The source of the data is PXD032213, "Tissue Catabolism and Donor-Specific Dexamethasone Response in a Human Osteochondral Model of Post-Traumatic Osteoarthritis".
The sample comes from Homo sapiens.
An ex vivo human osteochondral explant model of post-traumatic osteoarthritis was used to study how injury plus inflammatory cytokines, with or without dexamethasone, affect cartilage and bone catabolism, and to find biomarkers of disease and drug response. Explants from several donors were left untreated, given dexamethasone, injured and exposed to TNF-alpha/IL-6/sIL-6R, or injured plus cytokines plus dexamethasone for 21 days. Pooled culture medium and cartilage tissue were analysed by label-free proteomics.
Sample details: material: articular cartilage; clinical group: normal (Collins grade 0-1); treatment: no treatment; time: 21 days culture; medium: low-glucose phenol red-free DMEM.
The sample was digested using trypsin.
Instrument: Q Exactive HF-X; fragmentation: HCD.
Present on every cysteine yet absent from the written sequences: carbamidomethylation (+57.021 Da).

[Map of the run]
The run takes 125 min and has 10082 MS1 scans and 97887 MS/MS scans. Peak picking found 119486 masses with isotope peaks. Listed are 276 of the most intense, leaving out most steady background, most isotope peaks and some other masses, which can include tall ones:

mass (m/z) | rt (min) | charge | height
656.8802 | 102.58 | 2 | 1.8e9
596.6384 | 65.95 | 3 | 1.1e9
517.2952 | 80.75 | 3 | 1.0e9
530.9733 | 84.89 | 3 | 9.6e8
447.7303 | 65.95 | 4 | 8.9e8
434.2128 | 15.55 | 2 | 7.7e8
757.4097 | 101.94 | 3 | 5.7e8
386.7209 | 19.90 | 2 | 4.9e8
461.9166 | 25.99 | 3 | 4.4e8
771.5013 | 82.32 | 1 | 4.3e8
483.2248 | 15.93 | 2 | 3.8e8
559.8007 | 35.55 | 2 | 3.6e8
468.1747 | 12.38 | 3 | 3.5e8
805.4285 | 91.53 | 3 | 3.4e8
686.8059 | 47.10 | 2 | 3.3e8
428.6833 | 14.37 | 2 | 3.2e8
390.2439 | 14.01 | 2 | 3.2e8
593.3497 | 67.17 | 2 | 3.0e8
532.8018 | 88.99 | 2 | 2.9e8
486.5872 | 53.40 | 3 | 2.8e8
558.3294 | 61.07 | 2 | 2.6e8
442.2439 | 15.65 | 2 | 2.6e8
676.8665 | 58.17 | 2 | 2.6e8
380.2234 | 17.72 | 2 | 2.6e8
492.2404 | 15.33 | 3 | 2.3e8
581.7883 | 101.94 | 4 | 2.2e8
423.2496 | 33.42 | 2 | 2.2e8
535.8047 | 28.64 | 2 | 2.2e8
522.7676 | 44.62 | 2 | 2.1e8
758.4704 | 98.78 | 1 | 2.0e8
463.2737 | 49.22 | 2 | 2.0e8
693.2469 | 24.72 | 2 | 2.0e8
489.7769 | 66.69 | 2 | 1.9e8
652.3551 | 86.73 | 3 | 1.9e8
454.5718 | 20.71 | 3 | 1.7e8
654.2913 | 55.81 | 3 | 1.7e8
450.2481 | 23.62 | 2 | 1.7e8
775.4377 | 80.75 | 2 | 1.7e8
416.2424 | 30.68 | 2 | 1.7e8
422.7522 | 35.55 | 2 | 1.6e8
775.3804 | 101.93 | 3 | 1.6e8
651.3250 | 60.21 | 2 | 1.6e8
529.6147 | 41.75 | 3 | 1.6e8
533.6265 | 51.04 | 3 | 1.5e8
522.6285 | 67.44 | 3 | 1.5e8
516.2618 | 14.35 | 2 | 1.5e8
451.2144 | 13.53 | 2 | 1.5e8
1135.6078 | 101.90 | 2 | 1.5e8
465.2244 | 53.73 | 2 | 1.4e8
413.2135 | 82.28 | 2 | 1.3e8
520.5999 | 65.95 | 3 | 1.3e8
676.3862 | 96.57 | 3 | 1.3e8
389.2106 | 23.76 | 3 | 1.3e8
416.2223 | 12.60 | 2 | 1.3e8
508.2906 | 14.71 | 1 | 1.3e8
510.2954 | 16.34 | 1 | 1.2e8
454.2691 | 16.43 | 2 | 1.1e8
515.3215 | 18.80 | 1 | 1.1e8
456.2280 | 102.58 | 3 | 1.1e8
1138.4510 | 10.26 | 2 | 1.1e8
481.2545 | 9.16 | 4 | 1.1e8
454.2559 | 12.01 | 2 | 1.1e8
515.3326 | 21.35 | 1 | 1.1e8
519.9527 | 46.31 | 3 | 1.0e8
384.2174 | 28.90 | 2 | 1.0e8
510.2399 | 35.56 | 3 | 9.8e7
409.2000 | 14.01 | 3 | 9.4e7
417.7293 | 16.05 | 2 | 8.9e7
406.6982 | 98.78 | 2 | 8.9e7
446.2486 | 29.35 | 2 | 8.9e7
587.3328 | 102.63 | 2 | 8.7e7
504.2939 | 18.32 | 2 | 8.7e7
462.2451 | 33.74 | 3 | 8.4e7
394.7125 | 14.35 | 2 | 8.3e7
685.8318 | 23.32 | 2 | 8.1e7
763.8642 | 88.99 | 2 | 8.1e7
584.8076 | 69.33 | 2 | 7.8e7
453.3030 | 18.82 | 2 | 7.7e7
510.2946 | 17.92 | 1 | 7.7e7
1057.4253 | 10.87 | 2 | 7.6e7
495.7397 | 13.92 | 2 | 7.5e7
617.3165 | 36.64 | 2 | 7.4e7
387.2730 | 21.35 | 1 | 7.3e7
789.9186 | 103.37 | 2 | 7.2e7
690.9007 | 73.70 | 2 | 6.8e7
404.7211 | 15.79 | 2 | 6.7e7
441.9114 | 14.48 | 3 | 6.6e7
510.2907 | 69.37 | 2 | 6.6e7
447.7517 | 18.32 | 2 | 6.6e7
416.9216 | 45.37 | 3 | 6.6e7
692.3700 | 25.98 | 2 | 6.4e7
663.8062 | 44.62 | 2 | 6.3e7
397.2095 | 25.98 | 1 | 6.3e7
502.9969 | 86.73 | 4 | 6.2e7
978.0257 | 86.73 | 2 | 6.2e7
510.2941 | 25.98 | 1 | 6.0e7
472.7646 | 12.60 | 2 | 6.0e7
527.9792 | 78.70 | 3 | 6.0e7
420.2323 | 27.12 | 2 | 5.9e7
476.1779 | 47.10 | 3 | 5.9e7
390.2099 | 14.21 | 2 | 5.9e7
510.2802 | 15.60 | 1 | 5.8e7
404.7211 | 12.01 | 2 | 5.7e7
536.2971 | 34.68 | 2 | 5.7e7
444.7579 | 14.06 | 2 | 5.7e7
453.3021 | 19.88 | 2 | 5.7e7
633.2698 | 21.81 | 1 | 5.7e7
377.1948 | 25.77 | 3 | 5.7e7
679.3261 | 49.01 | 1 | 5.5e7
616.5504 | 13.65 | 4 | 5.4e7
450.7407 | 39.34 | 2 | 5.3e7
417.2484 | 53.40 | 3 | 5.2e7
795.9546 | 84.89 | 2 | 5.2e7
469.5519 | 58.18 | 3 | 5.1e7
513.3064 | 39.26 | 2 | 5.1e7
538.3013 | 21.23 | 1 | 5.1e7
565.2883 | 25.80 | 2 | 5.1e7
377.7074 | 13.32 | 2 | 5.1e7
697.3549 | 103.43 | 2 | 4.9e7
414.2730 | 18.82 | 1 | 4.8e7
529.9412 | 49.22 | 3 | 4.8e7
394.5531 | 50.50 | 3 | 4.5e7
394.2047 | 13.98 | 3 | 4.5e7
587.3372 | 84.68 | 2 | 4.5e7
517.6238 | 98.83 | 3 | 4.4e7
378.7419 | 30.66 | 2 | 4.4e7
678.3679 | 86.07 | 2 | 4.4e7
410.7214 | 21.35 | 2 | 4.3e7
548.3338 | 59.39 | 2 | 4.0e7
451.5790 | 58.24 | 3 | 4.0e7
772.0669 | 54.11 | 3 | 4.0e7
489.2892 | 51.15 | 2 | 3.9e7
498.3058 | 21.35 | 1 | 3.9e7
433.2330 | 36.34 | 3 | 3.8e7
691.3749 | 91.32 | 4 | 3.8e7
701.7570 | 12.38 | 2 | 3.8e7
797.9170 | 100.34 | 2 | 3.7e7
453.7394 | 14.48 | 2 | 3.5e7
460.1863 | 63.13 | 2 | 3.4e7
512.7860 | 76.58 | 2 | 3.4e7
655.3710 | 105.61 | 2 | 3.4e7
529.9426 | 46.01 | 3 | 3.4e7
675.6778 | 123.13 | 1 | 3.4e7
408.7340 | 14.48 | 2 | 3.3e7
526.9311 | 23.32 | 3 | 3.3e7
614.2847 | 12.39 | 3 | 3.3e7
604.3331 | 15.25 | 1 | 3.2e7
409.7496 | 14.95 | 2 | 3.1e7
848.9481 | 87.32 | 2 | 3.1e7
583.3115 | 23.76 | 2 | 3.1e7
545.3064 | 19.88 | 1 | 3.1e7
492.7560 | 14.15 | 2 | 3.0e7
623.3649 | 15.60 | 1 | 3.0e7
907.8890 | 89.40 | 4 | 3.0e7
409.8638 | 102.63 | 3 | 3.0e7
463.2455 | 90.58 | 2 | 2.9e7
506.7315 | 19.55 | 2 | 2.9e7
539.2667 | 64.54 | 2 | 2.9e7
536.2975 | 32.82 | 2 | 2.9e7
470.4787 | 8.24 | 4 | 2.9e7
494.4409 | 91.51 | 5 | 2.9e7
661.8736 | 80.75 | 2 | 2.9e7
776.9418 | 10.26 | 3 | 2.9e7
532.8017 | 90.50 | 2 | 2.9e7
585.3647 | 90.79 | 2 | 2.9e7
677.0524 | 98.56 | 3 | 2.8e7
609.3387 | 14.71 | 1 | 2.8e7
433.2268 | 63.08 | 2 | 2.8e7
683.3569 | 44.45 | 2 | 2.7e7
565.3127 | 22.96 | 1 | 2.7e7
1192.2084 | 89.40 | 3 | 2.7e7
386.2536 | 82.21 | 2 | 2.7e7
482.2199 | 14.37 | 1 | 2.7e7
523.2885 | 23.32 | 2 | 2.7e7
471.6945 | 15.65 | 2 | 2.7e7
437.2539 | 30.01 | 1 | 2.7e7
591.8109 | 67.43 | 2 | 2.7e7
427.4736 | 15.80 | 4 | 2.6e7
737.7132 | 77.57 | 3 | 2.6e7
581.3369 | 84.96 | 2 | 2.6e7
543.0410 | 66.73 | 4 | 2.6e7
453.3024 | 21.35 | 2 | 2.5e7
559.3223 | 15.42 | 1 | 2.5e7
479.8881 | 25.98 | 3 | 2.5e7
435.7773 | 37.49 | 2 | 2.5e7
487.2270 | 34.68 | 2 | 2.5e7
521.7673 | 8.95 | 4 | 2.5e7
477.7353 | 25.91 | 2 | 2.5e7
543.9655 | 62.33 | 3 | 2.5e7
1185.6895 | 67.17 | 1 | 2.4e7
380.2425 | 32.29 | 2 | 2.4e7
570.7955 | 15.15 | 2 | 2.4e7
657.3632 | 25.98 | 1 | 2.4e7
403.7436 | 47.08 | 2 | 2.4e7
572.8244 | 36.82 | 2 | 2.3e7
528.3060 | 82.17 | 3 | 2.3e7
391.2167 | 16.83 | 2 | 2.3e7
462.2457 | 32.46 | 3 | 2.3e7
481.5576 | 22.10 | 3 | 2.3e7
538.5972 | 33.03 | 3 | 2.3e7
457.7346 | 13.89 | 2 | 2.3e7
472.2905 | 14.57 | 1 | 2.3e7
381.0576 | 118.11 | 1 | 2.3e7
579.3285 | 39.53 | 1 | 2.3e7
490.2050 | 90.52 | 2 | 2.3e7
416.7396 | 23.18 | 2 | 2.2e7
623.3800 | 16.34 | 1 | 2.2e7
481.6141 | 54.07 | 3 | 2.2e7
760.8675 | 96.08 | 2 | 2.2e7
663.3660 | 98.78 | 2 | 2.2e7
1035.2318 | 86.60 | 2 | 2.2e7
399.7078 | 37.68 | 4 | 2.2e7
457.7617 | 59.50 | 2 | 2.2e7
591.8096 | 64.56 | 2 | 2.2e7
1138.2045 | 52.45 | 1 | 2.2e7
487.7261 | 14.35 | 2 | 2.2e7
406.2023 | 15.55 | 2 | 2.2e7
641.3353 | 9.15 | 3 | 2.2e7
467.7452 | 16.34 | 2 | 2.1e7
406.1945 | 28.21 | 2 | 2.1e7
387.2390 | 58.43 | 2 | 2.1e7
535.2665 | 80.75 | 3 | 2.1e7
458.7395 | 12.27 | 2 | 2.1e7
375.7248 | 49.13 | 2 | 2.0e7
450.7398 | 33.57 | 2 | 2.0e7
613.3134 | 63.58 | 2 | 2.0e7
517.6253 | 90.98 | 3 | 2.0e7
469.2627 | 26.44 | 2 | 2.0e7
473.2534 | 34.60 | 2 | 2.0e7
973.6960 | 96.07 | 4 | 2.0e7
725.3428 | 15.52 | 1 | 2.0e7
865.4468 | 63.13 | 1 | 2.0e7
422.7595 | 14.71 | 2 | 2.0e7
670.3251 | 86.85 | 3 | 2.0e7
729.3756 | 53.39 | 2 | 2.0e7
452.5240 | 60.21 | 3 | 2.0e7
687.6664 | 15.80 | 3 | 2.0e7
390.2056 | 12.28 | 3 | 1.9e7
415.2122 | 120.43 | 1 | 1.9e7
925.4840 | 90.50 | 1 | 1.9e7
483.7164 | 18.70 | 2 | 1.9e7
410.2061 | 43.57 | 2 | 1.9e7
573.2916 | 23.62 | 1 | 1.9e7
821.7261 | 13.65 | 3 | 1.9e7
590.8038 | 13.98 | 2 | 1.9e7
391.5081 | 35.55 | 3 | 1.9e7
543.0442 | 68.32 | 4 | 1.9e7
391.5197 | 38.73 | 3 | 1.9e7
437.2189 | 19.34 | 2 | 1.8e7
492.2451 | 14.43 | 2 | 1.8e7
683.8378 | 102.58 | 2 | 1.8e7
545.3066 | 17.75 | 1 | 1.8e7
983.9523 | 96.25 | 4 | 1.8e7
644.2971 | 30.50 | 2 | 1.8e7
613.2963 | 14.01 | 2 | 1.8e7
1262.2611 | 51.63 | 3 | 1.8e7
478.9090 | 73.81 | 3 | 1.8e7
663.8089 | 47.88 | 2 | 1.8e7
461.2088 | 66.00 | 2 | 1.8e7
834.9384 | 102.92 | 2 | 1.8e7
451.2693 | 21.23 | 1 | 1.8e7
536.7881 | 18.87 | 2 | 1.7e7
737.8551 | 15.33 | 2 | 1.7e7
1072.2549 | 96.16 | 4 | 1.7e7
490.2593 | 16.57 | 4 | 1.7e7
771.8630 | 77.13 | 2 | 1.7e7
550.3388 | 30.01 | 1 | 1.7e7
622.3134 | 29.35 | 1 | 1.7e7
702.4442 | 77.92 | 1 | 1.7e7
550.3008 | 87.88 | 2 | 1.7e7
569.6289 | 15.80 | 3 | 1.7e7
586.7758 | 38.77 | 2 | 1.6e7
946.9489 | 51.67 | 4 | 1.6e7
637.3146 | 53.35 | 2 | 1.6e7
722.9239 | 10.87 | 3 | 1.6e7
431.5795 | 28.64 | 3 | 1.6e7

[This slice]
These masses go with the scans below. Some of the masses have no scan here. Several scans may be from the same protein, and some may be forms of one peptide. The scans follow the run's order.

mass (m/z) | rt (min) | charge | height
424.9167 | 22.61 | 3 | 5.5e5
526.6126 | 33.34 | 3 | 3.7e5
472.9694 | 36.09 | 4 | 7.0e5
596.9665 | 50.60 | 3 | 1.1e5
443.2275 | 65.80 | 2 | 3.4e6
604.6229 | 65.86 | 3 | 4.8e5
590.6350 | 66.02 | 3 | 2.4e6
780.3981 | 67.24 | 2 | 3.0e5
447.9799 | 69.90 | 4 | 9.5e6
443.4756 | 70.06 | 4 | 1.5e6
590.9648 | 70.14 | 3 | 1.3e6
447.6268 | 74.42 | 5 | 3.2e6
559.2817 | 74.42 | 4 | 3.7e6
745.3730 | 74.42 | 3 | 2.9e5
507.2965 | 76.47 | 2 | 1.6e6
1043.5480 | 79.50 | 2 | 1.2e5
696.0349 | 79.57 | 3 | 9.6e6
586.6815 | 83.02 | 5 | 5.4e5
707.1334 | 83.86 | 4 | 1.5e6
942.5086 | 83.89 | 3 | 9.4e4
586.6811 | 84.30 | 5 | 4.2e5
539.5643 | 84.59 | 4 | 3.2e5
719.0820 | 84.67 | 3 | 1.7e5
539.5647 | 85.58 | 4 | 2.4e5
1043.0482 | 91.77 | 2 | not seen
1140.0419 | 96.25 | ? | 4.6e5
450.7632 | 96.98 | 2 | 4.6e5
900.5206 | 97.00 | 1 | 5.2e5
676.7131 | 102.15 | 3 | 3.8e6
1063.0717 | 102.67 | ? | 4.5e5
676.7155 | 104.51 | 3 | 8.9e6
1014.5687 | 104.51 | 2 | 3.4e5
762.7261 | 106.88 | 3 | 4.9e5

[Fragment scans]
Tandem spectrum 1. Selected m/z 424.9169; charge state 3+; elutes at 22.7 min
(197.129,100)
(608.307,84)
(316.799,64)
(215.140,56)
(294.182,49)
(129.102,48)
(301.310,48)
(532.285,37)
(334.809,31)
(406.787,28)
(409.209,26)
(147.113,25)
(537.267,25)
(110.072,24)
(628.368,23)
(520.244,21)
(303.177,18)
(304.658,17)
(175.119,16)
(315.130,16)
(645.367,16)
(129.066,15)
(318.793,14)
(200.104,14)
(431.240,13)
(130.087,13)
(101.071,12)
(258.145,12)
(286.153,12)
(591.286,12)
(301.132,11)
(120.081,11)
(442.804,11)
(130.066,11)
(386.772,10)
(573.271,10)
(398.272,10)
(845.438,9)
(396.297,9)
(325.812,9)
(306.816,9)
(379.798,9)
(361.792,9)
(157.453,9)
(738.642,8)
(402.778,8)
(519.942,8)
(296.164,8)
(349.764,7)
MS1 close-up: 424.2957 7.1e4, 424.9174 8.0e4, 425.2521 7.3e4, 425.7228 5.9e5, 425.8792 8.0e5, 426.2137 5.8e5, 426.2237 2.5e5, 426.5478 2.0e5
Peak identities:
mz,ion
175.119,y1
303.177,y3
431.240,y4
532.285,y5
645.367,y6
258.145,b2
628.368,b6
286.153,y3-17
101.071,immonium Q
Proposed peptides: {"KEVTGIITQGAR": "fairly confident, 90%"}
Source protein: Lactadherin (MFGE8, Q08431)

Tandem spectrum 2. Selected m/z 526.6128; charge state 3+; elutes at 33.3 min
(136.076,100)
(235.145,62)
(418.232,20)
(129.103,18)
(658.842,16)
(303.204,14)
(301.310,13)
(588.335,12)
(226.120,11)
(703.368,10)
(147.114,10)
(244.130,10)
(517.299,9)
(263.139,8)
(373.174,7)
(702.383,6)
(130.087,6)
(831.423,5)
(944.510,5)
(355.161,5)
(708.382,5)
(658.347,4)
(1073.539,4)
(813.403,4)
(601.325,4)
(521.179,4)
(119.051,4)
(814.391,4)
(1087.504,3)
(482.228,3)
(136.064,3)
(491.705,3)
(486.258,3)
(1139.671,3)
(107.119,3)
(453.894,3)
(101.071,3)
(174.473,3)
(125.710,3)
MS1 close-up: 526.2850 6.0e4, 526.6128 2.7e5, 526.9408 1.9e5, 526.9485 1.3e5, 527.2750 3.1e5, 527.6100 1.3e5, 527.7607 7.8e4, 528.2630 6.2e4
Peak identities:
mz,ion
147.114,y1
303.204,y3
418.232,y4
517.299,y5
588.335,y6
703.368,y7
831.423,y8
944.510,y9
1073.539,y10
601.325,y11(2+)
658.347,y12(2+)
263.139,b2
129.103,y1-18
130.087,y1-17
814.391,y8-17
235.145,a2
101.071,immonium Q
136.076,immonium Y
Proposed peptides: {"YVNKEIQN(deam)AVN(deam)GVK": "leaning, 80%", "YVNKEIQ(deam)NAVN(deam)GVK": "doubtful, 20%"}
Too few site-determining ions to place the modification firmly.
Source protein: Clusterin (CLU, P10909)

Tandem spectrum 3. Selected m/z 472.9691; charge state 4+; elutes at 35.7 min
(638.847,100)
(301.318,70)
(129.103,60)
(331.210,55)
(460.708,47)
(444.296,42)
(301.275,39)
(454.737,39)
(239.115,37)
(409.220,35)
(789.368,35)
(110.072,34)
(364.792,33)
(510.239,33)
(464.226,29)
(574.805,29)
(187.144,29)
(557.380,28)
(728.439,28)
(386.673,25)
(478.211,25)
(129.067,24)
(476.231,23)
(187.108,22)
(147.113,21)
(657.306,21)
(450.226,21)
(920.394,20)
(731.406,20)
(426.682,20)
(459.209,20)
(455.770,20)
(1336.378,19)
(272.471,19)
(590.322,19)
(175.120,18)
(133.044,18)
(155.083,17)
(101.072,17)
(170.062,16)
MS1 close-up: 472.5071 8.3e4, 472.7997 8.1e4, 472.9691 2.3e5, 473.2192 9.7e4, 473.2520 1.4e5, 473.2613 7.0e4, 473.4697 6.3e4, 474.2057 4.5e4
Peak identities:
mz,ion
175.120,y1
409.220,y3
789.368,y6
920.394,y7
460.708,y7(2+)
510.239,y8(2+)
386.673,y6-17(2+)
239.115,b2-18
478.211,b4-17
426.682,b7-18(2+)
101.072,a1
110.072,immonium H
Proposed peptides: {"QQTHM(ox)LDVMQDHFSR": "fairly confident, 90%"}
Source protein: Clusterin (CLU, P10909)

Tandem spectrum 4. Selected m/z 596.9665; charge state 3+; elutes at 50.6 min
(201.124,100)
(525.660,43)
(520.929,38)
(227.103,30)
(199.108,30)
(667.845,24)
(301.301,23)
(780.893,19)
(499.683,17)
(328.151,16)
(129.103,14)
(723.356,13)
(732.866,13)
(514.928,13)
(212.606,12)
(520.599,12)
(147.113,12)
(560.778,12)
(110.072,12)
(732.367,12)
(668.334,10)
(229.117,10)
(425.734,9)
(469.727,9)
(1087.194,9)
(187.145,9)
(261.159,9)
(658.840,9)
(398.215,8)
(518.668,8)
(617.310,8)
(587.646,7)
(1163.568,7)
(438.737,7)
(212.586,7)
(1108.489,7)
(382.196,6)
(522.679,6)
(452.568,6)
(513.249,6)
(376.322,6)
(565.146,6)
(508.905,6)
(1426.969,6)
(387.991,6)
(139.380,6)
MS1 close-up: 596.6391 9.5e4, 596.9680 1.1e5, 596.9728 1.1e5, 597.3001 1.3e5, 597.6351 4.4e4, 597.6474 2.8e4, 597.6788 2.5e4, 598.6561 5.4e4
Peak identities:
mz,ion
147.113,y1
261.159,y2
398.215,y3
513.249,y4
382.196,y6(2+)
438.737,y7(2+)
560.778,y9(2+)
617.310,y10(2+)
667.845,y11(2+)
732.367,y12(2+)
780.893,y13(2+)
520.929,y13(3+)
229.117,b2
1163.568,b10
129.103,y1-18
658.840,y11-18(2+)
723.356,y12-18(2+)
201.124,a2
199.108,int. PE-28
227.103,int. PE
328.151,int. PET
110.072,immonium H
732.866,y12(2+) M+1
Proposed peptides: {"DLPETLN(deam)ELHLDHNK": "fairly confident, 95%"}
Source protein: Biglycan (BGN, P21810)

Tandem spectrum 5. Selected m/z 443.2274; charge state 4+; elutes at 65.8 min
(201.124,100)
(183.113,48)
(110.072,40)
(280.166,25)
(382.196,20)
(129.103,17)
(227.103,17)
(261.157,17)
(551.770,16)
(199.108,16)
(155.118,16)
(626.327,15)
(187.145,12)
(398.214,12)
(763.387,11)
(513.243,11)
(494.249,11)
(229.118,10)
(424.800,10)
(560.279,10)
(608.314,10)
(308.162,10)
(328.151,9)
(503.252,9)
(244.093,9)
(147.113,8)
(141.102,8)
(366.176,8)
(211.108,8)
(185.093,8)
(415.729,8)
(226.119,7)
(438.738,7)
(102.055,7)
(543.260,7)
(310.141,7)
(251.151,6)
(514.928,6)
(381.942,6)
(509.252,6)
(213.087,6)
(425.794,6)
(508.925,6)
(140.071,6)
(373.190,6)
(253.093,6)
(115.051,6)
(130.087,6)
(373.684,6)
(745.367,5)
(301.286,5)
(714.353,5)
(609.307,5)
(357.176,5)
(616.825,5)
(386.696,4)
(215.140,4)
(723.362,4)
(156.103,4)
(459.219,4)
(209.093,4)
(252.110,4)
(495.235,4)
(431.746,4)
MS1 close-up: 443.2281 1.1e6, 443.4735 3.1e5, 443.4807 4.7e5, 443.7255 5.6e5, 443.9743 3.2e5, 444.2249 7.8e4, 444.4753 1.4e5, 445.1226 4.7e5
Peak identities:
mz,ion
147.113,y1
261.157,y2
398.214,y3
513.243,y4
626.327,y5
763.387,y6
382.196,y6(2+)
438.738,y7(2+)
503.252,y8(2+)
560.279,y9(2+)
616.825,y10(2+)
229.118,b2
129.103,y1-18
130.087,y1-17
495.235,y4-18
608.314,y5-18
609.307,y5-17
745.367,y6-18
373.190,y6-18(2+)
373.684,y6-17(2+)
494.249,y8-18(2+)
551.770,y9-17(2+)
714.353,y12-17(2+)
211.108,b2-18
308.162,b3-18
201.124,a2
185.093,int. ET(-h2o)-28
199.108,int. PE-28
209.093,int. PE-18
213.087,int. ET(-h2o)
227.103,int. PE
244.093,int. NE
251.151,int. LH
252.110,int. HN
253.093,int. DH
310.141,int. PET(-h2o)
357.176,int. LNE
366.176,int. HLD
102.055,immonium E
110.072,immonium H
Proposed peptides: {"DLPET(-h2o)LNELHLDHNK": "tentative, 40%", "D(-h2o)LPETLNELHLDHNK": "doubtful, 25%", "DLPE(-h2o)TLNELHLDHNK": "doubtful, 20%", "something else": "doubtful, 15%"}
Too few site-determining ions to place the modification firmly.
Source protein: Biglycan (BGN, P21810)

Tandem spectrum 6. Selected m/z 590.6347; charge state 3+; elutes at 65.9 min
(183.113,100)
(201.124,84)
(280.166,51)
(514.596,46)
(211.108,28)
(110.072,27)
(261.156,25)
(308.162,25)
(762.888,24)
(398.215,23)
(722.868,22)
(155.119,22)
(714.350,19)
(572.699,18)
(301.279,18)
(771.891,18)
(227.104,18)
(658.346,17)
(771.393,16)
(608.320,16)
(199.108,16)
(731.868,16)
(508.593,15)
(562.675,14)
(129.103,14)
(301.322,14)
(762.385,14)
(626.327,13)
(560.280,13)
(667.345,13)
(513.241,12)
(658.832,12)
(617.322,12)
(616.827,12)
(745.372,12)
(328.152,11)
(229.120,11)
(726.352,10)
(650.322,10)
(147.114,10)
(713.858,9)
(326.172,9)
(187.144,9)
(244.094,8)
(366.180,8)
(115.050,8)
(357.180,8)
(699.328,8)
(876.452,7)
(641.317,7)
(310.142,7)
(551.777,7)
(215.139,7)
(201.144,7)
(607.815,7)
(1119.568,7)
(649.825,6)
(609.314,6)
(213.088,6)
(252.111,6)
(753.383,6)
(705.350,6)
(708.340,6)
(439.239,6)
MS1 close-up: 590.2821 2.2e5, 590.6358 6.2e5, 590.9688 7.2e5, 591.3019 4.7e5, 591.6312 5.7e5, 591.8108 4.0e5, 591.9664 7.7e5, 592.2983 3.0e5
Peak identities:
mz,ion
147.114,y1
261.156,y2
398.215,y3
513.241,y4
626.327,y5
1119.568,y9
560.280,y9(2+)
616.827,y10(2+)
658.346,y11(2+)
722.868,y12(2+)
771.393,y13(2+)
514.596,y13(3+)
229.120,b2
326.172,b3
129.103,y1-18
608.320,y5-18
745.372,y6-18
551.777,y9-17(2+)
607.815,y10-18(2+)
649.825,y11-17(2+)
713.858,y12-18(2+)
714.350,y12-17(2+)
762.385,y13-18(2+)
762.888,y13-17(2+)
211.108,b2-18
308.162,b3-18
201.124,a2
199.108,int. PE-28
213.088,int. ET(-h2o)
227.104,int. PE
244.094,int. NE
252.111,int. HN
310.142,int. PET(-h2o)
357.180,int. LNE
366.180,int. HLD
110.072,immonium H
771.891,y13(2+) M+1
Proposed peptides: {"DLPET(-h2o)LNELHLDHNK": "tentative, 45%", "DLPE(-h2o)TLNELHLDHNK": "doubtful, 35%", "something else": "doubtful, 20%"}
Too few site-determining ions to place the modification firmly.
Source protein: Biglycan (BGN, P21810), if the peptide is right

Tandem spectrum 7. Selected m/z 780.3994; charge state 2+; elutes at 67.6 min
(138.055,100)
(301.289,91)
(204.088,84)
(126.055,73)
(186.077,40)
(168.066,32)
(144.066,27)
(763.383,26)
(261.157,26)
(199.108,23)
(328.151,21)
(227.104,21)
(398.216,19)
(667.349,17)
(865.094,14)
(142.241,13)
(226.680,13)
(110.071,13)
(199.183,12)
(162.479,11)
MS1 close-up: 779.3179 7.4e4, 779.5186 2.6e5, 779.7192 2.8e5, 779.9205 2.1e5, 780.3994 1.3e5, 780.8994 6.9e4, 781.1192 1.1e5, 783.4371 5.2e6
Peak identities:
mz,ion
261.157,y2
398.216,y3
763.383,y6
667.349,y11(2+)
227.104,b2
328.151,b3
199.108,a2
110.071,immonium H
Proposed peptides: {"PETLNELHLDHNK": "fairly confident, 90%"}
Source protein: Biglycan (BGN, P21810)

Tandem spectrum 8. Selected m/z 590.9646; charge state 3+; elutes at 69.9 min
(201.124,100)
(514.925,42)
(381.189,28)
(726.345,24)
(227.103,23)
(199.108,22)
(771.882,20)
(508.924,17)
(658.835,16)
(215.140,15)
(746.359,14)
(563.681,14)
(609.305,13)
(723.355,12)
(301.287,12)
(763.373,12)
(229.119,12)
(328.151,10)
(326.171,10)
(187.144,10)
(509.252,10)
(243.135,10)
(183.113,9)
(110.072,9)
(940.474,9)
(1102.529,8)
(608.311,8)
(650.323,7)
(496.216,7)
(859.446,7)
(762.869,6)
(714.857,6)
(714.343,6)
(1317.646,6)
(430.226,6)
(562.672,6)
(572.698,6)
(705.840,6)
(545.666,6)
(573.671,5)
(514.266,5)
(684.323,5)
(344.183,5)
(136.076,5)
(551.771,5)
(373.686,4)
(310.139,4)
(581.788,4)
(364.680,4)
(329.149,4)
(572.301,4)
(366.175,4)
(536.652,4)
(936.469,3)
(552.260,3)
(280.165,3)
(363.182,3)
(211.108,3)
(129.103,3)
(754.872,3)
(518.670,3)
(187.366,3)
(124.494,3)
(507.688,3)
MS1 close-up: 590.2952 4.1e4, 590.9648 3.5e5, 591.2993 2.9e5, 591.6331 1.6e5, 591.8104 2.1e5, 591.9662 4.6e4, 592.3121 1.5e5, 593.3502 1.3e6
Compared with scan 4, this peptide measures about 18.01 Da lighter. Shared peaks include that scan's b2. Shifted by that mass, divided by the ion's charge: scan 4's y9(2+) to 551.771, y10(2+) to 608.311, y11(2+) to 658.835, y12(2+) to 723.355, y13(2+) to 771.882.
Peak identities:
mz,ion
381.189,y3
496.216,y4
609.305,y5
746.359,y6
373.686,y6(2+)
859.446,y7
430.226,y7(2+)
1102.529,y9
551.771,y9(2+)
608.311,y10(2+)
658.835,y11(2+)
723.355,y12(2+)
771.882,y13(2+)
514.925,y13(3+)
229.119,b2
326.171,b3
581.788,b10(2+)
129.103,y1-18
227.103,y2-17
364.680,y6-18(2+)
650.323,y11-17(2+)
763.373,y13-17(2+)
211.108,b2-18
201.124,a2
187.144,int. TL-28
215.140,int. TL
243.135,int. EL
310.139,int. PET-18
328.151,int. PET
344.183,int. ETL
366.175,int. HLD
684.323,int. PETLNE
110.072,immonium H
Proposed peptides: {"DLPETLNELHLDHN(-nh3)K": "leaning, 70%", "something else": "doubtful, 30%"}
Source protein: Biglycan (BGN, P21810), if the peptide is right

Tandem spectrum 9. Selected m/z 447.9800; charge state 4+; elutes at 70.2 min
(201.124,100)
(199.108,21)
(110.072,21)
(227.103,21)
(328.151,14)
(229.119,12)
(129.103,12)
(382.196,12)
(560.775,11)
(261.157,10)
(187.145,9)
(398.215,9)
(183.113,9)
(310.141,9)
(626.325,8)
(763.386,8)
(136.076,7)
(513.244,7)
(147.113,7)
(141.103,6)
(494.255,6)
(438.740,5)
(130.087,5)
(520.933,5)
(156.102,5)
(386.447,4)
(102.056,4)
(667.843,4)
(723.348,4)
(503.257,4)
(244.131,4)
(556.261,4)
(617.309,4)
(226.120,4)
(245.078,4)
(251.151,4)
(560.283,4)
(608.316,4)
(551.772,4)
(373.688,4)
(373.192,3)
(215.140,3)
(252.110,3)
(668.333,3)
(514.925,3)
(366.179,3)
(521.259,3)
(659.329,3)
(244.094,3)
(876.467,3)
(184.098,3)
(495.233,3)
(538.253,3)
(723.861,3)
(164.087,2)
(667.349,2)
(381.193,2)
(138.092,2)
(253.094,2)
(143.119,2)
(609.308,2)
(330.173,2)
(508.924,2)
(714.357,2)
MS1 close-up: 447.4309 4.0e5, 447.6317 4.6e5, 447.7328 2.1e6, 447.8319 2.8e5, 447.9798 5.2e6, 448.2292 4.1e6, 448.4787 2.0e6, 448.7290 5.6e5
The same neutral mass as scan 4, at another charge, but 20 min later. The peaks in common include scan 4's y3, y4, y6(2+), y7(2+), y9(2+), y10(2+), y11(2+) and y13(3+).
Peak identities:
mz,ion
147.113,y1
261.157,y2
398.215,y3
513.244,y4
626.325,y5
763.386,y6
382.196,y6(2+)
876.467,y7
438.740,y7(2+)
503.257,y8(2+)
560.775,y9(2+)
617.309,y10(2+)
667.843,y11(2+)
520.933,y13(3+)
229.119,b2
556.261,b5
129.103,y1-18
130.087,y1-17
244.131,y2-17
381.193,y3-17
495.233,y4-18
608.316,y5-18
609.308,y5-17
373.192,y6-18(2+)
373.688,y6-17(2+)
494.255,y8-18(2+)
551.772,y9-18(2+)
659.329,y11-17(2+)
723.348,y12-18(2+)
538.253,b5-18
201.124,a2
187.145,int. TL-28
199.108,int. PE-28
215.140,int. TL
227.103,int. PE
245.078,int. N(deam)E
251.151,int. LH
252.110,int. HN
253.094,int. DH
310.141,int. PET-18
328.151,int. PET
366.179,int. HLD
102.056,immonium E
110.072,immonium H
Proposed peptides: {"DLPETLN(deam)ELHLDHNK": "tentative, 50%", "DLPETLNELHLDHNK picked at isotope +1": "tentative, 45%"}
A deamidated peptide is hard to tell from a heavier isotope of the unmodified one.
Source protein: Biglycan (BGN, P21810)

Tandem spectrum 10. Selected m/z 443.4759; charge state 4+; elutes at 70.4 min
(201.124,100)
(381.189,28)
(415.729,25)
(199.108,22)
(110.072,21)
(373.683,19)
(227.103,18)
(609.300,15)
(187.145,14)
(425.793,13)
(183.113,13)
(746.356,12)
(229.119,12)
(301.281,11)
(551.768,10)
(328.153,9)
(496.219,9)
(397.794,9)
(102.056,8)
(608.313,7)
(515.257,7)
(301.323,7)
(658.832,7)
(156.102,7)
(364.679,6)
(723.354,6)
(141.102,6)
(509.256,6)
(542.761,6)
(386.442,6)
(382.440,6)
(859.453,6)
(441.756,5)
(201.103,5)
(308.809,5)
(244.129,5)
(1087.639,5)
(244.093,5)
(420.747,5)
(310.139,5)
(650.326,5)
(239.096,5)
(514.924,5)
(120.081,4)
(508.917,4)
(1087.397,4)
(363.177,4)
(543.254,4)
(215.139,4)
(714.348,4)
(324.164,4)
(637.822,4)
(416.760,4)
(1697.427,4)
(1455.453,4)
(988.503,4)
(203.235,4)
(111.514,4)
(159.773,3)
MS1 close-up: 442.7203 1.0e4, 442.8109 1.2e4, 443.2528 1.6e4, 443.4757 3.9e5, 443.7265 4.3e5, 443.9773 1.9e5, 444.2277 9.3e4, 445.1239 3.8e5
Against scan 4, the neutral mass is about 18.00 Da lighter. Recurring here: scan 4's b2. Shifted by that mass, divided by the ion's charge: that scan's y9(2+) to 551.768, y10(2+) to 608.313, y11(2+) to 658.832, y12(2+) to 723.354, y13(3+) to 514.924.
Peak identities:
mz,ion
244.129,y2
381.189,y3
496.219,y4
609.300,y5
746.356,y6
373.683,y6(2+)
859.453,y7
551.768,y9(2+)
608.313,y10(2+)
658.832,y11(2+)
723.354,y12(2+)
514.924,y13(3+)
386.442,y13(4+)
229.119,b2
227.103,y2-17
363.177,y3-18
364.679,y6-18(2+)
542.761,y9-18(2+)
543.254,y9-17(2+)
650.326,y11-17(2+)
714.348,y12-18(2+)
201.124,a2
187.145,int. TL-28
215.139,int. TL
244.093,int. NE
310.139,int. PET-18
328.153,int. PET
102.056,immonium E
110.072,immonium H
515.257,y13(3+) M+1
Proposed peptides: {"DLPETLNELHLDHN(-nh3)K": "leaning, 70%", "something else": "doubtful, 30%"}
Source protein: Biglycan (BGN, P21810), if the peptide is right

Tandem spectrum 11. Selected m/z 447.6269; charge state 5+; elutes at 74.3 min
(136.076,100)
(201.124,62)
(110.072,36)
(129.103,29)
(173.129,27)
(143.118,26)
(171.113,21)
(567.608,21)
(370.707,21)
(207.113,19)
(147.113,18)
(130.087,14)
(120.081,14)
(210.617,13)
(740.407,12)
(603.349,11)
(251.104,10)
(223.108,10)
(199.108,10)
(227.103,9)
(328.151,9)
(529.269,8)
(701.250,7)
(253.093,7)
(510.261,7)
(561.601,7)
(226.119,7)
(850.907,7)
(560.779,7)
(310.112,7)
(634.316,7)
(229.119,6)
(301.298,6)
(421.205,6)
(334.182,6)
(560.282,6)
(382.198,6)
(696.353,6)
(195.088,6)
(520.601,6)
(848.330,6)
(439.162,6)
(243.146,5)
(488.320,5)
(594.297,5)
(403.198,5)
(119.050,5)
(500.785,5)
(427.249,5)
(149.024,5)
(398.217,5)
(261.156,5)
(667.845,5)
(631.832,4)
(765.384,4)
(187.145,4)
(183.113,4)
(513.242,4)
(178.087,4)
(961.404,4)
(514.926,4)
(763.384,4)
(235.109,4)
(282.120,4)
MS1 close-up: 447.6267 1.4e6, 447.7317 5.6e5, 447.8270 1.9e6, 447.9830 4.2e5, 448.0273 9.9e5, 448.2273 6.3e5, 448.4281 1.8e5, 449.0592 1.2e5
Peak identities:
mz,ion
147.113,y1
488.320,y4
603.349,y5
740.407,y6
370.707,y6(2+)
427.249,y7(2+)
500.785,y8(2+)
631.832,y10(2+)
696.353,y11(2+)
510.261,y12(3+)
529.269,y13(3+)
850.907,y14(2+)
567.608,y14(3+)
634.316,y16(3+)
171.113,b2
334.182,b3
421.205,b4
129.103,y1-18
130.087,y1-17
403.198,b4-18
143.118,a2
173.129,int. SL-28
183.113,int. SL-18
195.088,int. GH
201.124,int. SL
207.113,int. AY-28
223.108,int. YS-28
229.119,int. LN(deam)
235.109,int. AY
243.146,int. NK
251.104,int. YS
253.093,int. HD
398.217,int. FIH
439.162,int. N(deam)GHE
110.072,immonium H
120.081,immonium F
136.076,immonium Y
Proposed peptides: {"VAYSLN(deam)GHEFDFIHDVNKK": "fairly confident, 95%"}
Source protein: Lactadherin (MFGE8, Q08431)

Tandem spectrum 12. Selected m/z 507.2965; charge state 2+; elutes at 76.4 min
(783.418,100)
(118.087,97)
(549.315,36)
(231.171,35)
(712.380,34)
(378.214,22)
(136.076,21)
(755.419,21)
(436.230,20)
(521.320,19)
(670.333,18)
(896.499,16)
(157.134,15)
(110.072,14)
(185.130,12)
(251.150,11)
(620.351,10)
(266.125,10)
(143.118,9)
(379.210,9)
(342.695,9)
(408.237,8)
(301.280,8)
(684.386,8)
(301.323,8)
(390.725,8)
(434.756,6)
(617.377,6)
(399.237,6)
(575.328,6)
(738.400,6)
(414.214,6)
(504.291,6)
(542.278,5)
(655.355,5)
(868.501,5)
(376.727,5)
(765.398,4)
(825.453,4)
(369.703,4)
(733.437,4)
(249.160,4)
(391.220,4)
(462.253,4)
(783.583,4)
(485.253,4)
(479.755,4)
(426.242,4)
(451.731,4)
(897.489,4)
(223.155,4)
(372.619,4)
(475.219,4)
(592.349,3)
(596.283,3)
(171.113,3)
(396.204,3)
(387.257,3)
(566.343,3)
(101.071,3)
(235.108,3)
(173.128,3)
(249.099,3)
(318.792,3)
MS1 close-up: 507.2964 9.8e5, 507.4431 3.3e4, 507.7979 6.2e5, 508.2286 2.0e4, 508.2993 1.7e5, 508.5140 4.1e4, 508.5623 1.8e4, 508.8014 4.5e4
Peak identities:
mz,ion
118.087,y1
231.171,y2
171.113,b2
436.230,b4
549.315,b5
712.380,b6
783.418,b7
896.499,b8
765.398,b7-18
143.118,a2
408.237,a4
521.320,a5
684.386,a6
755.419,a7
868.501,a8
157.134,int. AL-28
185.130,int. AL
223.155,int. HL-28
235.108,int. YA
251.150,int. HL
266.125,int. QH
379.210,int. LQH
414.214,int. HLY
485.253,int. HLYA
542.278,int. QHLY
101.071,immonium Q
110.072,immonium H
136.076,immonium Y
Proposed peptides: {"GLQHLYALV": "confident, 99%"}
Source protein: Biglycan (BGN, P21810)

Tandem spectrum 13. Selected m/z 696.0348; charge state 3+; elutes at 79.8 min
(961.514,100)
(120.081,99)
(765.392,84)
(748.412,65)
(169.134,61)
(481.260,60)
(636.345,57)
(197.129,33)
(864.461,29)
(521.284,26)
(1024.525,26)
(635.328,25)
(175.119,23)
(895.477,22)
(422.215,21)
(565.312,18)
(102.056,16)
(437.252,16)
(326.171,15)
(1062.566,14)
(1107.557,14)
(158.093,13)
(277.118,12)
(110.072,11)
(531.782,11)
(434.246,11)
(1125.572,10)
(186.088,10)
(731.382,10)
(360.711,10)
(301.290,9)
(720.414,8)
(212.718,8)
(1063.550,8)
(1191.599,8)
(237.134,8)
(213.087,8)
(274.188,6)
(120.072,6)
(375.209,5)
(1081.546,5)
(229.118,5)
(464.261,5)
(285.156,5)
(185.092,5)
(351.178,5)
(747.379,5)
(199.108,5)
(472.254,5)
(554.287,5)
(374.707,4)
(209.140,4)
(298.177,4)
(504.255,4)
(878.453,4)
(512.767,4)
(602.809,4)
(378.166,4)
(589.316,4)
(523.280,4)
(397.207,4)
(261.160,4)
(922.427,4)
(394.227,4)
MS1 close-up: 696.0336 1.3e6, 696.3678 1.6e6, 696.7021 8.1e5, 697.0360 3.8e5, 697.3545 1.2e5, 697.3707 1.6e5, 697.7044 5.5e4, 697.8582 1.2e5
Peak identities:
mz,ion
175.119,y1
274.188,y2
437.252,y3
565.312,y4
636.345,y5
765.392,y6
864.461,y7
961.514,y8
481.260,y8(2+)
1062.566,y9
531.782,y9(2+)
1191.599,y10
186.088,b2
285.156,b3
422.215,b4
521.284,b5
635.328,b6
748.412,b7
374.707,b7(2+)
895.477,b8
1024.525,b9
512.767,b9(2+)
1125.572,b10
747.379,y6-18
472.254,y8-18(2+)
504.255,b5-17
731.382,b7-17
878.453,b8-17
1107.557,b10-18
554.287,b10-18(2+)
602.809,b11-18(2+)
158.093,a2
720.414,a7
169.134,int. PV-28
197.129,int. PV
199.108,int. TP
209.140,int. VH-28
229.118,int. VE
237.134,int. VH
261.160,int. LF
277.118,int. FE
298.177,int. TPV
326.171,int. PVE
351.178,int. HVN
378.166,int. FET
397.207,int. PVEA
464.261,int. HVNL
102.056,immonium E
110.072,immonium H
120.081,immonium F
Proposed peptides: {"NAVHVNLFETPVEAQYVR": "confident, 99%"}
Source protein: Lactadherin (MFGE8, Q08431)

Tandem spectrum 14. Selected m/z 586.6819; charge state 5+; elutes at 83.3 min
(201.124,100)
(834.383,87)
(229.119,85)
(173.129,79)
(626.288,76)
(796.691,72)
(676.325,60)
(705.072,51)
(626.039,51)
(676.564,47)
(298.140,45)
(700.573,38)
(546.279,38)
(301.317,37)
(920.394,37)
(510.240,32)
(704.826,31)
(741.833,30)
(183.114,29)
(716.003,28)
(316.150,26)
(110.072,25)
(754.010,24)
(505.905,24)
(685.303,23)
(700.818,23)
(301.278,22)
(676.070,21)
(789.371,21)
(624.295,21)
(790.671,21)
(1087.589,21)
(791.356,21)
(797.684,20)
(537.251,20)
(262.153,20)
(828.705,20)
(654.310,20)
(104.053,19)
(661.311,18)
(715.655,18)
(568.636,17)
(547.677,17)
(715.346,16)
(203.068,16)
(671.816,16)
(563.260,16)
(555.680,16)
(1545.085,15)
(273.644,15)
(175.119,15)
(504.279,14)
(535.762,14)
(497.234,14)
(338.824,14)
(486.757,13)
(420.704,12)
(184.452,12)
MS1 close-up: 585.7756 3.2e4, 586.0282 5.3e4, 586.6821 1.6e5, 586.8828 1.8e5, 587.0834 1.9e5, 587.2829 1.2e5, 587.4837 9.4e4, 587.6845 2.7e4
Peak identities:
mz,ion
175.119,y1
262.153,y2
546.279,y4
273.644,y4(2+)
661.311,y5
789.371,y6
920.394,y7
510.240,y8(2+)
624.295,y10(2+)
505.905,y12(3+)
796.691,y19(3+)
834.383,y20(3+)
229.119,b2
316.150,b3
298.140,b3-18
201.124,a2
104.053,immonium M
110.072,immonium H
Proposed peptides: {"IDSLLEN(deam)DRQQTHMLDVMQDHFSR": "tentative, 40%", "IDSLLENDRQQ(deam)THMLDVMQDHFSR": "doubtful, 20%", "IDSLLENDRQ(deam)QTHMLDVMQDHFSR": "doubtful, 20%", "something else": "doubtful, 20%"}
Too few site-determining ions to place the modification firmly.
Source protein: Clusterin (CLU, P10909), if the peptide is right

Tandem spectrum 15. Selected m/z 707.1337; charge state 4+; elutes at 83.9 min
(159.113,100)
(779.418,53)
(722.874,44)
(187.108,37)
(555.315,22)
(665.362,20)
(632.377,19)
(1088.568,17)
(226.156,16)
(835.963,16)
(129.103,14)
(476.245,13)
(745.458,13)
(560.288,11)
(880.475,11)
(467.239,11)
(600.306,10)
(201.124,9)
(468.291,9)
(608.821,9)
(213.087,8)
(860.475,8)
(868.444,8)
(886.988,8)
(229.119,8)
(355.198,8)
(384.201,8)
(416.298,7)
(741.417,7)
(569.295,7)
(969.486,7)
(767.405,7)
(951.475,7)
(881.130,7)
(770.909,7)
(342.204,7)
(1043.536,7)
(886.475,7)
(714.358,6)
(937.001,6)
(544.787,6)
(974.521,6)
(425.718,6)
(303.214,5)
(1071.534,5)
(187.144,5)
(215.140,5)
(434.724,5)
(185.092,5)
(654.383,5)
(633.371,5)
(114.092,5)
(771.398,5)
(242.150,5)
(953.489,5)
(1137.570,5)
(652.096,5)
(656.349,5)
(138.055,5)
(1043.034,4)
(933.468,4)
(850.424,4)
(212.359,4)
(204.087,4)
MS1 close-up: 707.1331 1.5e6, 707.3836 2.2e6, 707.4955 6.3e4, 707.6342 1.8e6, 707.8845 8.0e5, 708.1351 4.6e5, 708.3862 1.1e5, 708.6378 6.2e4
Peak identities:
mz,ion
303.214,y2
416.298,y3
632.377,y5
745.458,y6
860.475,y7
974.521,y8
1088.568,y9
544.787,y9(2+)
608.821,y10(2+)
665.362,y11(2+)
722.874,y12(2+)
779.418,y13(2+)
835.963,y14(2+)
886.475,y15(2+)
937.001,y16(2+)
1043.034,y18(2+)
880.475,y23(3+)
187.108,b2
654.383,b6
741.417,b7
953.489,b9
129.103,y1-18
1071.534,y9-17
600.306,y10-17(2+)
656.349,y11-18(2+)
714.358,y12-17(2+)
770.909,y13-17(2+)
1137.570,b11-18
569.295,b11-18(2+)
159.113,a2
185.092,int. SP
187.144,int. TL-28
201.124,int. IS
213.087,int. PD
215.140,int. TL
226.156,int. PK
229.119,int. LD
242.150,int. LQ
342.204,int. LLD
355.198,int. PKE
555.315,int. PKEIS
1043.536,y18(2+) M+1
Proposed peptides: {"SVPKEISPDTTLLDLQNNDISELRK": "confident, 99%"}
Source protein: Biglycan (BGN, P21810)

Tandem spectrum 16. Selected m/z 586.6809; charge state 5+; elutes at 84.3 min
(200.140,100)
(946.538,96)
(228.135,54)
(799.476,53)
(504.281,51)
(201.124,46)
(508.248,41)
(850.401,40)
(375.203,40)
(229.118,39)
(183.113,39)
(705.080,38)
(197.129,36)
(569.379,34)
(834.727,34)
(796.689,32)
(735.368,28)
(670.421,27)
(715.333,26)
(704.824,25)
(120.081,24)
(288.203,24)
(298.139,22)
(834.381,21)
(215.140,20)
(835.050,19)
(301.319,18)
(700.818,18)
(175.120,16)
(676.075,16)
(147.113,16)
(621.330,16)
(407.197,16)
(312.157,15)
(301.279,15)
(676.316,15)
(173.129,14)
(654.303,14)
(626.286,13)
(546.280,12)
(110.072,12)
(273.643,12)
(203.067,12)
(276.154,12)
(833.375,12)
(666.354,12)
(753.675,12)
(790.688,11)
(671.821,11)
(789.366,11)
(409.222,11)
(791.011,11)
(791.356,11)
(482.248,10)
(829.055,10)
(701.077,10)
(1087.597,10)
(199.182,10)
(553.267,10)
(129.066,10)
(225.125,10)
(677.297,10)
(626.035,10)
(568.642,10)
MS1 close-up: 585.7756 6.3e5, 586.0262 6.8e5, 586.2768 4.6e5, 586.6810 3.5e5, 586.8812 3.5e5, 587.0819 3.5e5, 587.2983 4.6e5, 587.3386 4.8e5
Peak identities:
mz,ion
175.120,y1
409.222,y3
546.280,y4
273.643,y4(2+)
789.366,y6
715.333,y17(3+)
753.675,y18(3+)
796.689,y19(3+)
834.381,y20(3+)
229.118,b2
298.139,b3-18
833.375,b14-17(2+)
201.124,a2
110.072,immonium H
120.081,immonium F
Proposed peptides: {"IDSLLEN(deam)DRQQTHMLDVMQDHFSR": "doubtful, 35%", "IDSLLENDRQQ(deam)THMLDVMQDHFSR": "doubtful, 15%", "IDSLLENDRQ(deam)QTHMLDVMQDHFSR": "doubtful, 15%", "IDSLLENDRQQTHMLDVMQDHFSR picked at isotope +1": "doubtful, 10%", "something else": "doubtful, 25%"}
Source protein: Clusterin (CLU, P10909), if the peptide is right

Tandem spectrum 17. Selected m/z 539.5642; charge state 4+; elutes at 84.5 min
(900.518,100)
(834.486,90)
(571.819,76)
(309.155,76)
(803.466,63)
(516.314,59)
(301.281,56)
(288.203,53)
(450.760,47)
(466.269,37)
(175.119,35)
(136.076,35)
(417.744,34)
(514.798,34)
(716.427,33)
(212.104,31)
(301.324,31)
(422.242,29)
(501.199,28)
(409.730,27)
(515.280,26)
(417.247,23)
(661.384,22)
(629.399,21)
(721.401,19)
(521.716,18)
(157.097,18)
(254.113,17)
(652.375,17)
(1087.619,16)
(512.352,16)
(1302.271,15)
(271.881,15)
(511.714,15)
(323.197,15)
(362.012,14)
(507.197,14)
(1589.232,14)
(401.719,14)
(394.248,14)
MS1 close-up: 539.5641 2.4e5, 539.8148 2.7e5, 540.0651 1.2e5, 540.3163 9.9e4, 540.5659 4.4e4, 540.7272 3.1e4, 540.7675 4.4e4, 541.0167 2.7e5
Peak identities:
mz,ion
175.119,y1
288.203,y2
417.247,y3
516.314,y4
629.399,y5
716.427,y6
803.466,y7
900.518,y8
450.760,y8(2+)
661.384,y12(2+)
721.401,b6
834.486,b7
417.744,b7(2+)
466.269,b8(2+)
514.798,b9(2+)
571.819,b10(2+)
652.375,y12-18(2+)
212.104,int. PN
309.155,int. PPN
422.242,int. IPPN
Proposed peptides: {"KNHLVEIPPNLPSSLVELR": "confident, 99%"}
Source protein: Biglycan (BGN, P21810)

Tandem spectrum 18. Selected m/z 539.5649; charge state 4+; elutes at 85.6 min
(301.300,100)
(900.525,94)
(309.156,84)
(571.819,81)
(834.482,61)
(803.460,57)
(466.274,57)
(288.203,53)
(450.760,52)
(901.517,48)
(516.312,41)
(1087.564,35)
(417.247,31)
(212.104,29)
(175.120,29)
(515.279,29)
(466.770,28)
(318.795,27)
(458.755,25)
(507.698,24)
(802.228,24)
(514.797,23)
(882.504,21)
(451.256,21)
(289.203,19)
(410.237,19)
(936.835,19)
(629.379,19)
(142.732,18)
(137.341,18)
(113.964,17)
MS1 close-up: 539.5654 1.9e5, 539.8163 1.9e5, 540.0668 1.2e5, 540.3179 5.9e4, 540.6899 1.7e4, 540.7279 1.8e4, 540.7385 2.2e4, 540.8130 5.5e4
The same precursor as scan 17. The peaks in common include that scan's b10(2+), y1, y2, y3, y4, y7, y8 and y8(2+).
Peak identities:
mz,ion
175.120,y1
288.203,y2
417.247,y3
516.312,y4
803.460,y7
900.525,y8
450.760,y8(2+)
834.482,b7
466.274,b8(2+)
514.797,b9(2+)
571.819,b10(2+)
882.504,y8-18
212.104,int. PN
309.156,int. PPN
Proposed peptides: {"KNHLVEIPPNLPSSLVELR": "confident, 99%"}
Source protein: Biglycan (BGN, P21810)

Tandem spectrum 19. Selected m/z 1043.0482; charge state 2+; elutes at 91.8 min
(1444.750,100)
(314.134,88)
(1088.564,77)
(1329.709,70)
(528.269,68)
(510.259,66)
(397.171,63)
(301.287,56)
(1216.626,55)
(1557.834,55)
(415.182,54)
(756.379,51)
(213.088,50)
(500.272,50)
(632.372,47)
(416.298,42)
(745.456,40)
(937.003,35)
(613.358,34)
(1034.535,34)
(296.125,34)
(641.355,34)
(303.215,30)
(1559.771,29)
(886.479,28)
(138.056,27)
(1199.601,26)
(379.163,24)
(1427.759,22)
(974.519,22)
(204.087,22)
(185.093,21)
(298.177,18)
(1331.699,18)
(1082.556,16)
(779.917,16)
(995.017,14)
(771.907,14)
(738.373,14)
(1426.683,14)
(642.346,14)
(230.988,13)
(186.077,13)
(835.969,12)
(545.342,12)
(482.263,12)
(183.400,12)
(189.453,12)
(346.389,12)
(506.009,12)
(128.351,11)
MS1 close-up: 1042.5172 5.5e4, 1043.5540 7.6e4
Against scan 15, this peptide measures about 740.42 Da lighter. The peaks in common include scan 15's y3, y5, y6, y8, y9, y14(2+), y15(2+) and y16(2+).
Peak identities:
mz,ion
303.215,y2
416.298,y3
545.342,y4
632.372,y5
745.456,y6
974.519,y8
1088.564,y9
1216.626,y10
1329.709,y11
1444.750,y12
1557.834,y13
835.969,y14(2+)
886.479,y15(2+)
937.003,y16(2+)
213.088,b2
314.134,b3
415.182,b4
528.269,b5
641.355,b6
756.379,b7
1199.601,y10-17
296.125,b3-18
397.171,b4-18
510.259,b5-18
738.373,b7-18
185.093,a2
500.272,a5
613.358,a6
1034.535,precursor-17(2+)
Proposed peptides: {"PDTTLLDLQNNDISELRK": "confident, 99%"}
Source protein: Biglycan (BGN, P21810)

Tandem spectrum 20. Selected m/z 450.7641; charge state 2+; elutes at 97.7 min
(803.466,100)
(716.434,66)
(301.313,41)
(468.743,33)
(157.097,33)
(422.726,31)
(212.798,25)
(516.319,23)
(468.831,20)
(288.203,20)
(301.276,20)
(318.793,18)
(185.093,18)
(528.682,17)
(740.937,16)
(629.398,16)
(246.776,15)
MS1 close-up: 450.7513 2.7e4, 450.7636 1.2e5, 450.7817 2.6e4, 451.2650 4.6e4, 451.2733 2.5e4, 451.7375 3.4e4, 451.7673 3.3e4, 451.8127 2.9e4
Relative to scan 17, the neutral mass is about 1254.71 Da lighter. Recurring here: scan 17's y2, y4, y5, y6 and y7.
Peak identities:
mz,ion
288.203,y2
516.319,y4
629.398,y5
716.434,y6
803.466,y7
185.093,b2
157.097,a2
Proposed peptides: {"PSSLVELR": "confident, 99%"}
Source protein: Biglycan (BGN, P21810)

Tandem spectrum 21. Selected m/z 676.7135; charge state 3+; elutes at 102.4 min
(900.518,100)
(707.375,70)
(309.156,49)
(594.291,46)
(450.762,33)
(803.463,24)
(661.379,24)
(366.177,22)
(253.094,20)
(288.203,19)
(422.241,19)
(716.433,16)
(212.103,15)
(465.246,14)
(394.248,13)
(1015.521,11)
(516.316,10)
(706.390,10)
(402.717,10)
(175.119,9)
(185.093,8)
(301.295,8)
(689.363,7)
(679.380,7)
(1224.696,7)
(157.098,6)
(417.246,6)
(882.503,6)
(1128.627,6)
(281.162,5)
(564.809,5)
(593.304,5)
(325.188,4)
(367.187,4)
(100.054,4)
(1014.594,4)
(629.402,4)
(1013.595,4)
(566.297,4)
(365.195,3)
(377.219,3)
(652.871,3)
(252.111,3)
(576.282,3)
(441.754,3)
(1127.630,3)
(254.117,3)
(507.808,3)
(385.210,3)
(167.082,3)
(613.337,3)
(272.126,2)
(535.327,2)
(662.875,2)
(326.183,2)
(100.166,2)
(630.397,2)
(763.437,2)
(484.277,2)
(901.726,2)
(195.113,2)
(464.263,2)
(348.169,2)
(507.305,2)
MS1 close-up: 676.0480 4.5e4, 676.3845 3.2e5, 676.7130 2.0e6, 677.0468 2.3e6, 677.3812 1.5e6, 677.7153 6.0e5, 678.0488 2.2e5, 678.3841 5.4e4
Against scan 17, the neutral mass is about 127.11 Da lighter. Shared peaks include that scan's y3, y4, y5, y6, y7, y8, y8(2+) and y12(2+). Moved by the same mass, divided by the ion's charge: that scan's b6 to 594.291 (b5 here), b7 to 707.375 (b6 here), b8(2+) to 402.717 (b7(2+) here).
Peak identities:
mz,ion
175.119,y1
288.203,y2
417.246,y3
516.316,y4
629.402,y5
716.433,y6
803.463,y7
900.518,y8
450.762,y8(2+)
1013.595,y9
507.305,y9(2+)
1127.630,y10
1224.696,y11
661.379,y12(2+)
253.094,b2
366.177,b3
465.246,b4
594.291,b5
707.375,b6
402.717,b7(2+)
1015.521,b9
564.809,b10(2+)
613.337,b11(2+)
882.503,y8-18
441.754,y8-18(2+)
652.871,y12-17(2+)
348.169,b3-18
576.282,b5-18
689.363,b6-18
566.297,a5
679.380,a6
157.098,int. PS-28
167.082,int. PS-18
185.093,int. PS
195.113,int. PP
212.103,int. PN
272.126,int. PSS
309.156,int. PPN
325.188,int. PNL
385.210,int. LPSS
422.241,int. IPPN
484.277,int. PSSLV
1014.594,y9 M+1
Proposed peptides: {"N(deam)HLVEIPPNLPSSLVELR": "confident, 98%"}
Source protein: Biglycan (BGN, P21810)

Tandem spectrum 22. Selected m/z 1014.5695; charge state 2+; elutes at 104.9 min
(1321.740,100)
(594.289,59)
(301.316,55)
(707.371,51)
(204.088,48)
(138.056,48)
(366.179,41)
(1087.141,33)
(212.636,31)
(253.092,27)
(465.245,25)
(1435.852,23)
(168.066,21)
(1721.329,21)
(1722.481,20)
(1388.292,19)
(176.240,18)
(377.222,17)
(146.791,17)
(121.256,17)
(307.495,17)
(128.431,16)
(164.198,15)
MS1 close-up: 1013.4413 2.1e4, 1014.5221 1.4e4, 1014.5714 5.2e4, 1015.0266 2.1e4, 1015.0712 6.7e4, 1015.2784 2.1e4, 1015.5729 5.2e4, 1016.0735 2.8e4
Same neutral mass as scan 21, in a different charge state, but 3 min later. The peaks in common include scan 21's b2, b3, b4, b5 and b6.
Peak identities:
mz,ion
1321.740,y12
253.092,b2
366.179,b3
465.245,b4
594.289,b5
707.371,b6
Proposed peptides: {"N(deam)HLVEIPPNLPSSLVELR": "fairly confident, 90%"}
Source protein: Biglycan (BGN, P21810)

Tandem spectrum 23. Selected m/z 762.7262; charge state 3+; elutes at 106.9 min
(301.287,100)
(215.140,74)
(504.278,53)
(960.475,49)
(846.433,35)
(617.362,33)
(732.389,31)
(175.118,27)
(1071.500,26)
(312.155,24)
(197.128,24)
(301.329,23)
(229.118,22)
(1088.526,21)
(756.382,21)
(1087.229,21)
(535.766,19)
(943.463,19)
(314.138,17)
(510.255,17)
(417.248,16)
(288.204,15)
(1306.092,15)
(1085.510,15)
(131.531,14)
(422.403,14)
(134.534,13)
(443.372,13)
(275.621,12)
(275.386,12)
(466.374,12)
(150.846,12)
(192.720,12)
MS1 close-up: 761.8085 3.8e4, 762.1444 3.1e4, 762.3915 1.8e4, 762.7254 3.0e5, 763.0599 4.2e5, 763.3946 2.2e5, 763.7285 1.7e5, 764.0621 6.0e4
Peak identities:
mz,ion
175.118,y1
288.204,y2
417.248,y3
504.278,y4
617.362,y5
732.389,y6
846.433,y7
960.475,y8
1088.526,y9
1071.500,y9-17
535.766,y9-18(2+)
312.155,b3-18
215.140,a2
229.118,int. LD
Proposed peptides: {"EISPDTTLLDLQNNDISELR": "fairly confident, 90%"}
Source protein: Biglycan (BGN, P21810)

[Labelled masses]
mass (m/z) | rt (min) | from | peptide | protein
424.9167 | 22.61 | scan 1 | KEVTGIITQGAR | MFGE8
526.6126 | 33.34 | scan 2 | YVNKEIQN(deam)AVN(deam)GVK (site uncertain) | CLU
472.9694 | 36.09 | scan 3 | QQTHM(ox)LDVMQDHFSR | CLU
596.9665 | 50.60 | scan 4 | DLPETLN(deam)ELHLDHNK | BGN
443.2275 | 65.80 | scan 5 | DLPET(-h2o)LNELHLDHNK (site uncertain) | BGN
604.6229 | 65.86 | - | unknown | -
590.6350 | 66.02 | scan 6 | DLPET(-h2o)LNELHLDHNK (only a guess) | BGN, if the peptide is right
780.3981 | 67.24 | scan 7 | PETLNELHLDHNK | BGN
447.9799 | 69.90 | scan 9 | DLPETLN(deam)ELHLDHNK (uncertain) | BGN
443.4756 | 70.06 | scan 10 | DLPETLNELHLDHN(-nh3)K (uncertain) | BGN, if the peptide is right
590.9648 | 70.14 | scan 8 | DLPETLNELHLDHN(-nh3)K (uncertain) | BGN, if the peptide is right
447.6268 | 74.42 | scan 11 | VAYSLN(deam)GHEFDFIHDVNKK | MFGE8
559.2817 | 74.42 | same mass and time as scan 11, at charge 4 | VAYSLN(deam)GHEFDFIHDVNKK | MFGE8
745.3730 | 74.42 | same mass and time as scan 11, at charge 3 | VAYSLN(deam)GHEFDFIHDVNKK | MFGE8
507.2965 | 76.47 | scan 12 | GLQHLYALV | BGN
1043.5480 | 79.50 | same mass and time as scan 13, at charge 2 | NAVHVNLFETPVEAQYVR | MFGE8
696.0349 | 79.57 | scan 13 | NAVHVNLFETPVEAQYVR | MFGE8
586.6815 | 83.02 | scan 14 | IDSLLEN(deam)DRQQTHMLDVMQDHFSR (only a guess) | CLU, if the peptide is right
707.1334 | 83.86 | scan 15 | SVPKEISPDTTLLDLQNNDISELRK | BGN
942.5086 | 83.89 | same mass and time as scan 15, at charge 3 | SVPKEISPDTTLLDLQNNDISELRK | BGN
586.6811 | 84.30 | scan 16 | IDSLLEN(deam)DRQQTHMLDVMQDHFSR (only a guess) | CLU, if the peptide is right
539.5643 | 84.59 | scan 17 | KNHLVEIPPNLPSSLVELR | BGN
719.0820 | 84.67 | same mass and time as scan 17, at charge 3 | KNHLVEIPPNLPSSLVELR | BGN
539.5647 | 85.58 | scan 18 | KNHLVEIPPNLPSSLVELR | BGN
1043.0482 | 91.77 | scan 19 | PDTTLLDLQNNDISELRK | BGN
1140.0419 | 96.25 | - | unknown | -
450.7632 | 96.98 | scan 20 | PSSLVELR | BGN
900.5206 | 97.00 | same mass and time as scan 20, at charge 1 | PSSLVELR | BGN
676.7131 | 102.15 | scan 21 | N(deam)HLVEIPPNLPSSLVELR | BGN
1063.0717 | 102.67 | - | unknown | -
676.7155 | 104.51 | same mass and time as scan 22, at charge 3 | N(deam)HLVEIPPNLPSSLVELR | BGN
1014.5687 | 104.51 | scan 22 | N(deam)HLVEIPPNLPSSLVELR | BGN
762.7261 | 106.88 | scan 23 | EISPDTTLLDLQNNDISELR | BGN

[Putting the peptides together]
- Scans 1, 11 and 13: 3 peptides of Lactadherin (MFGE8, Q08431). These scans cover residues 160-178, 189-206 and 297-308 of its 387 residues.
- Scans 2 and 3: 2 peptides of Clusterin (CLU, P10909). These scans cover residues 41-54 and 168-182 of its 449 residues. Scans 14 and 16 may belong here too.
- Scans 4, 5, 7, 9, 12, 15, 17, 18, 19, 20, 21, 22 and 23: 9 peptides of Biglycan (BGN, P21810). These scans cover residues 83-107, 112-120, 147-165 and 226-240 of its 368 residues. Scans 6, 8 and 10 may belong here too.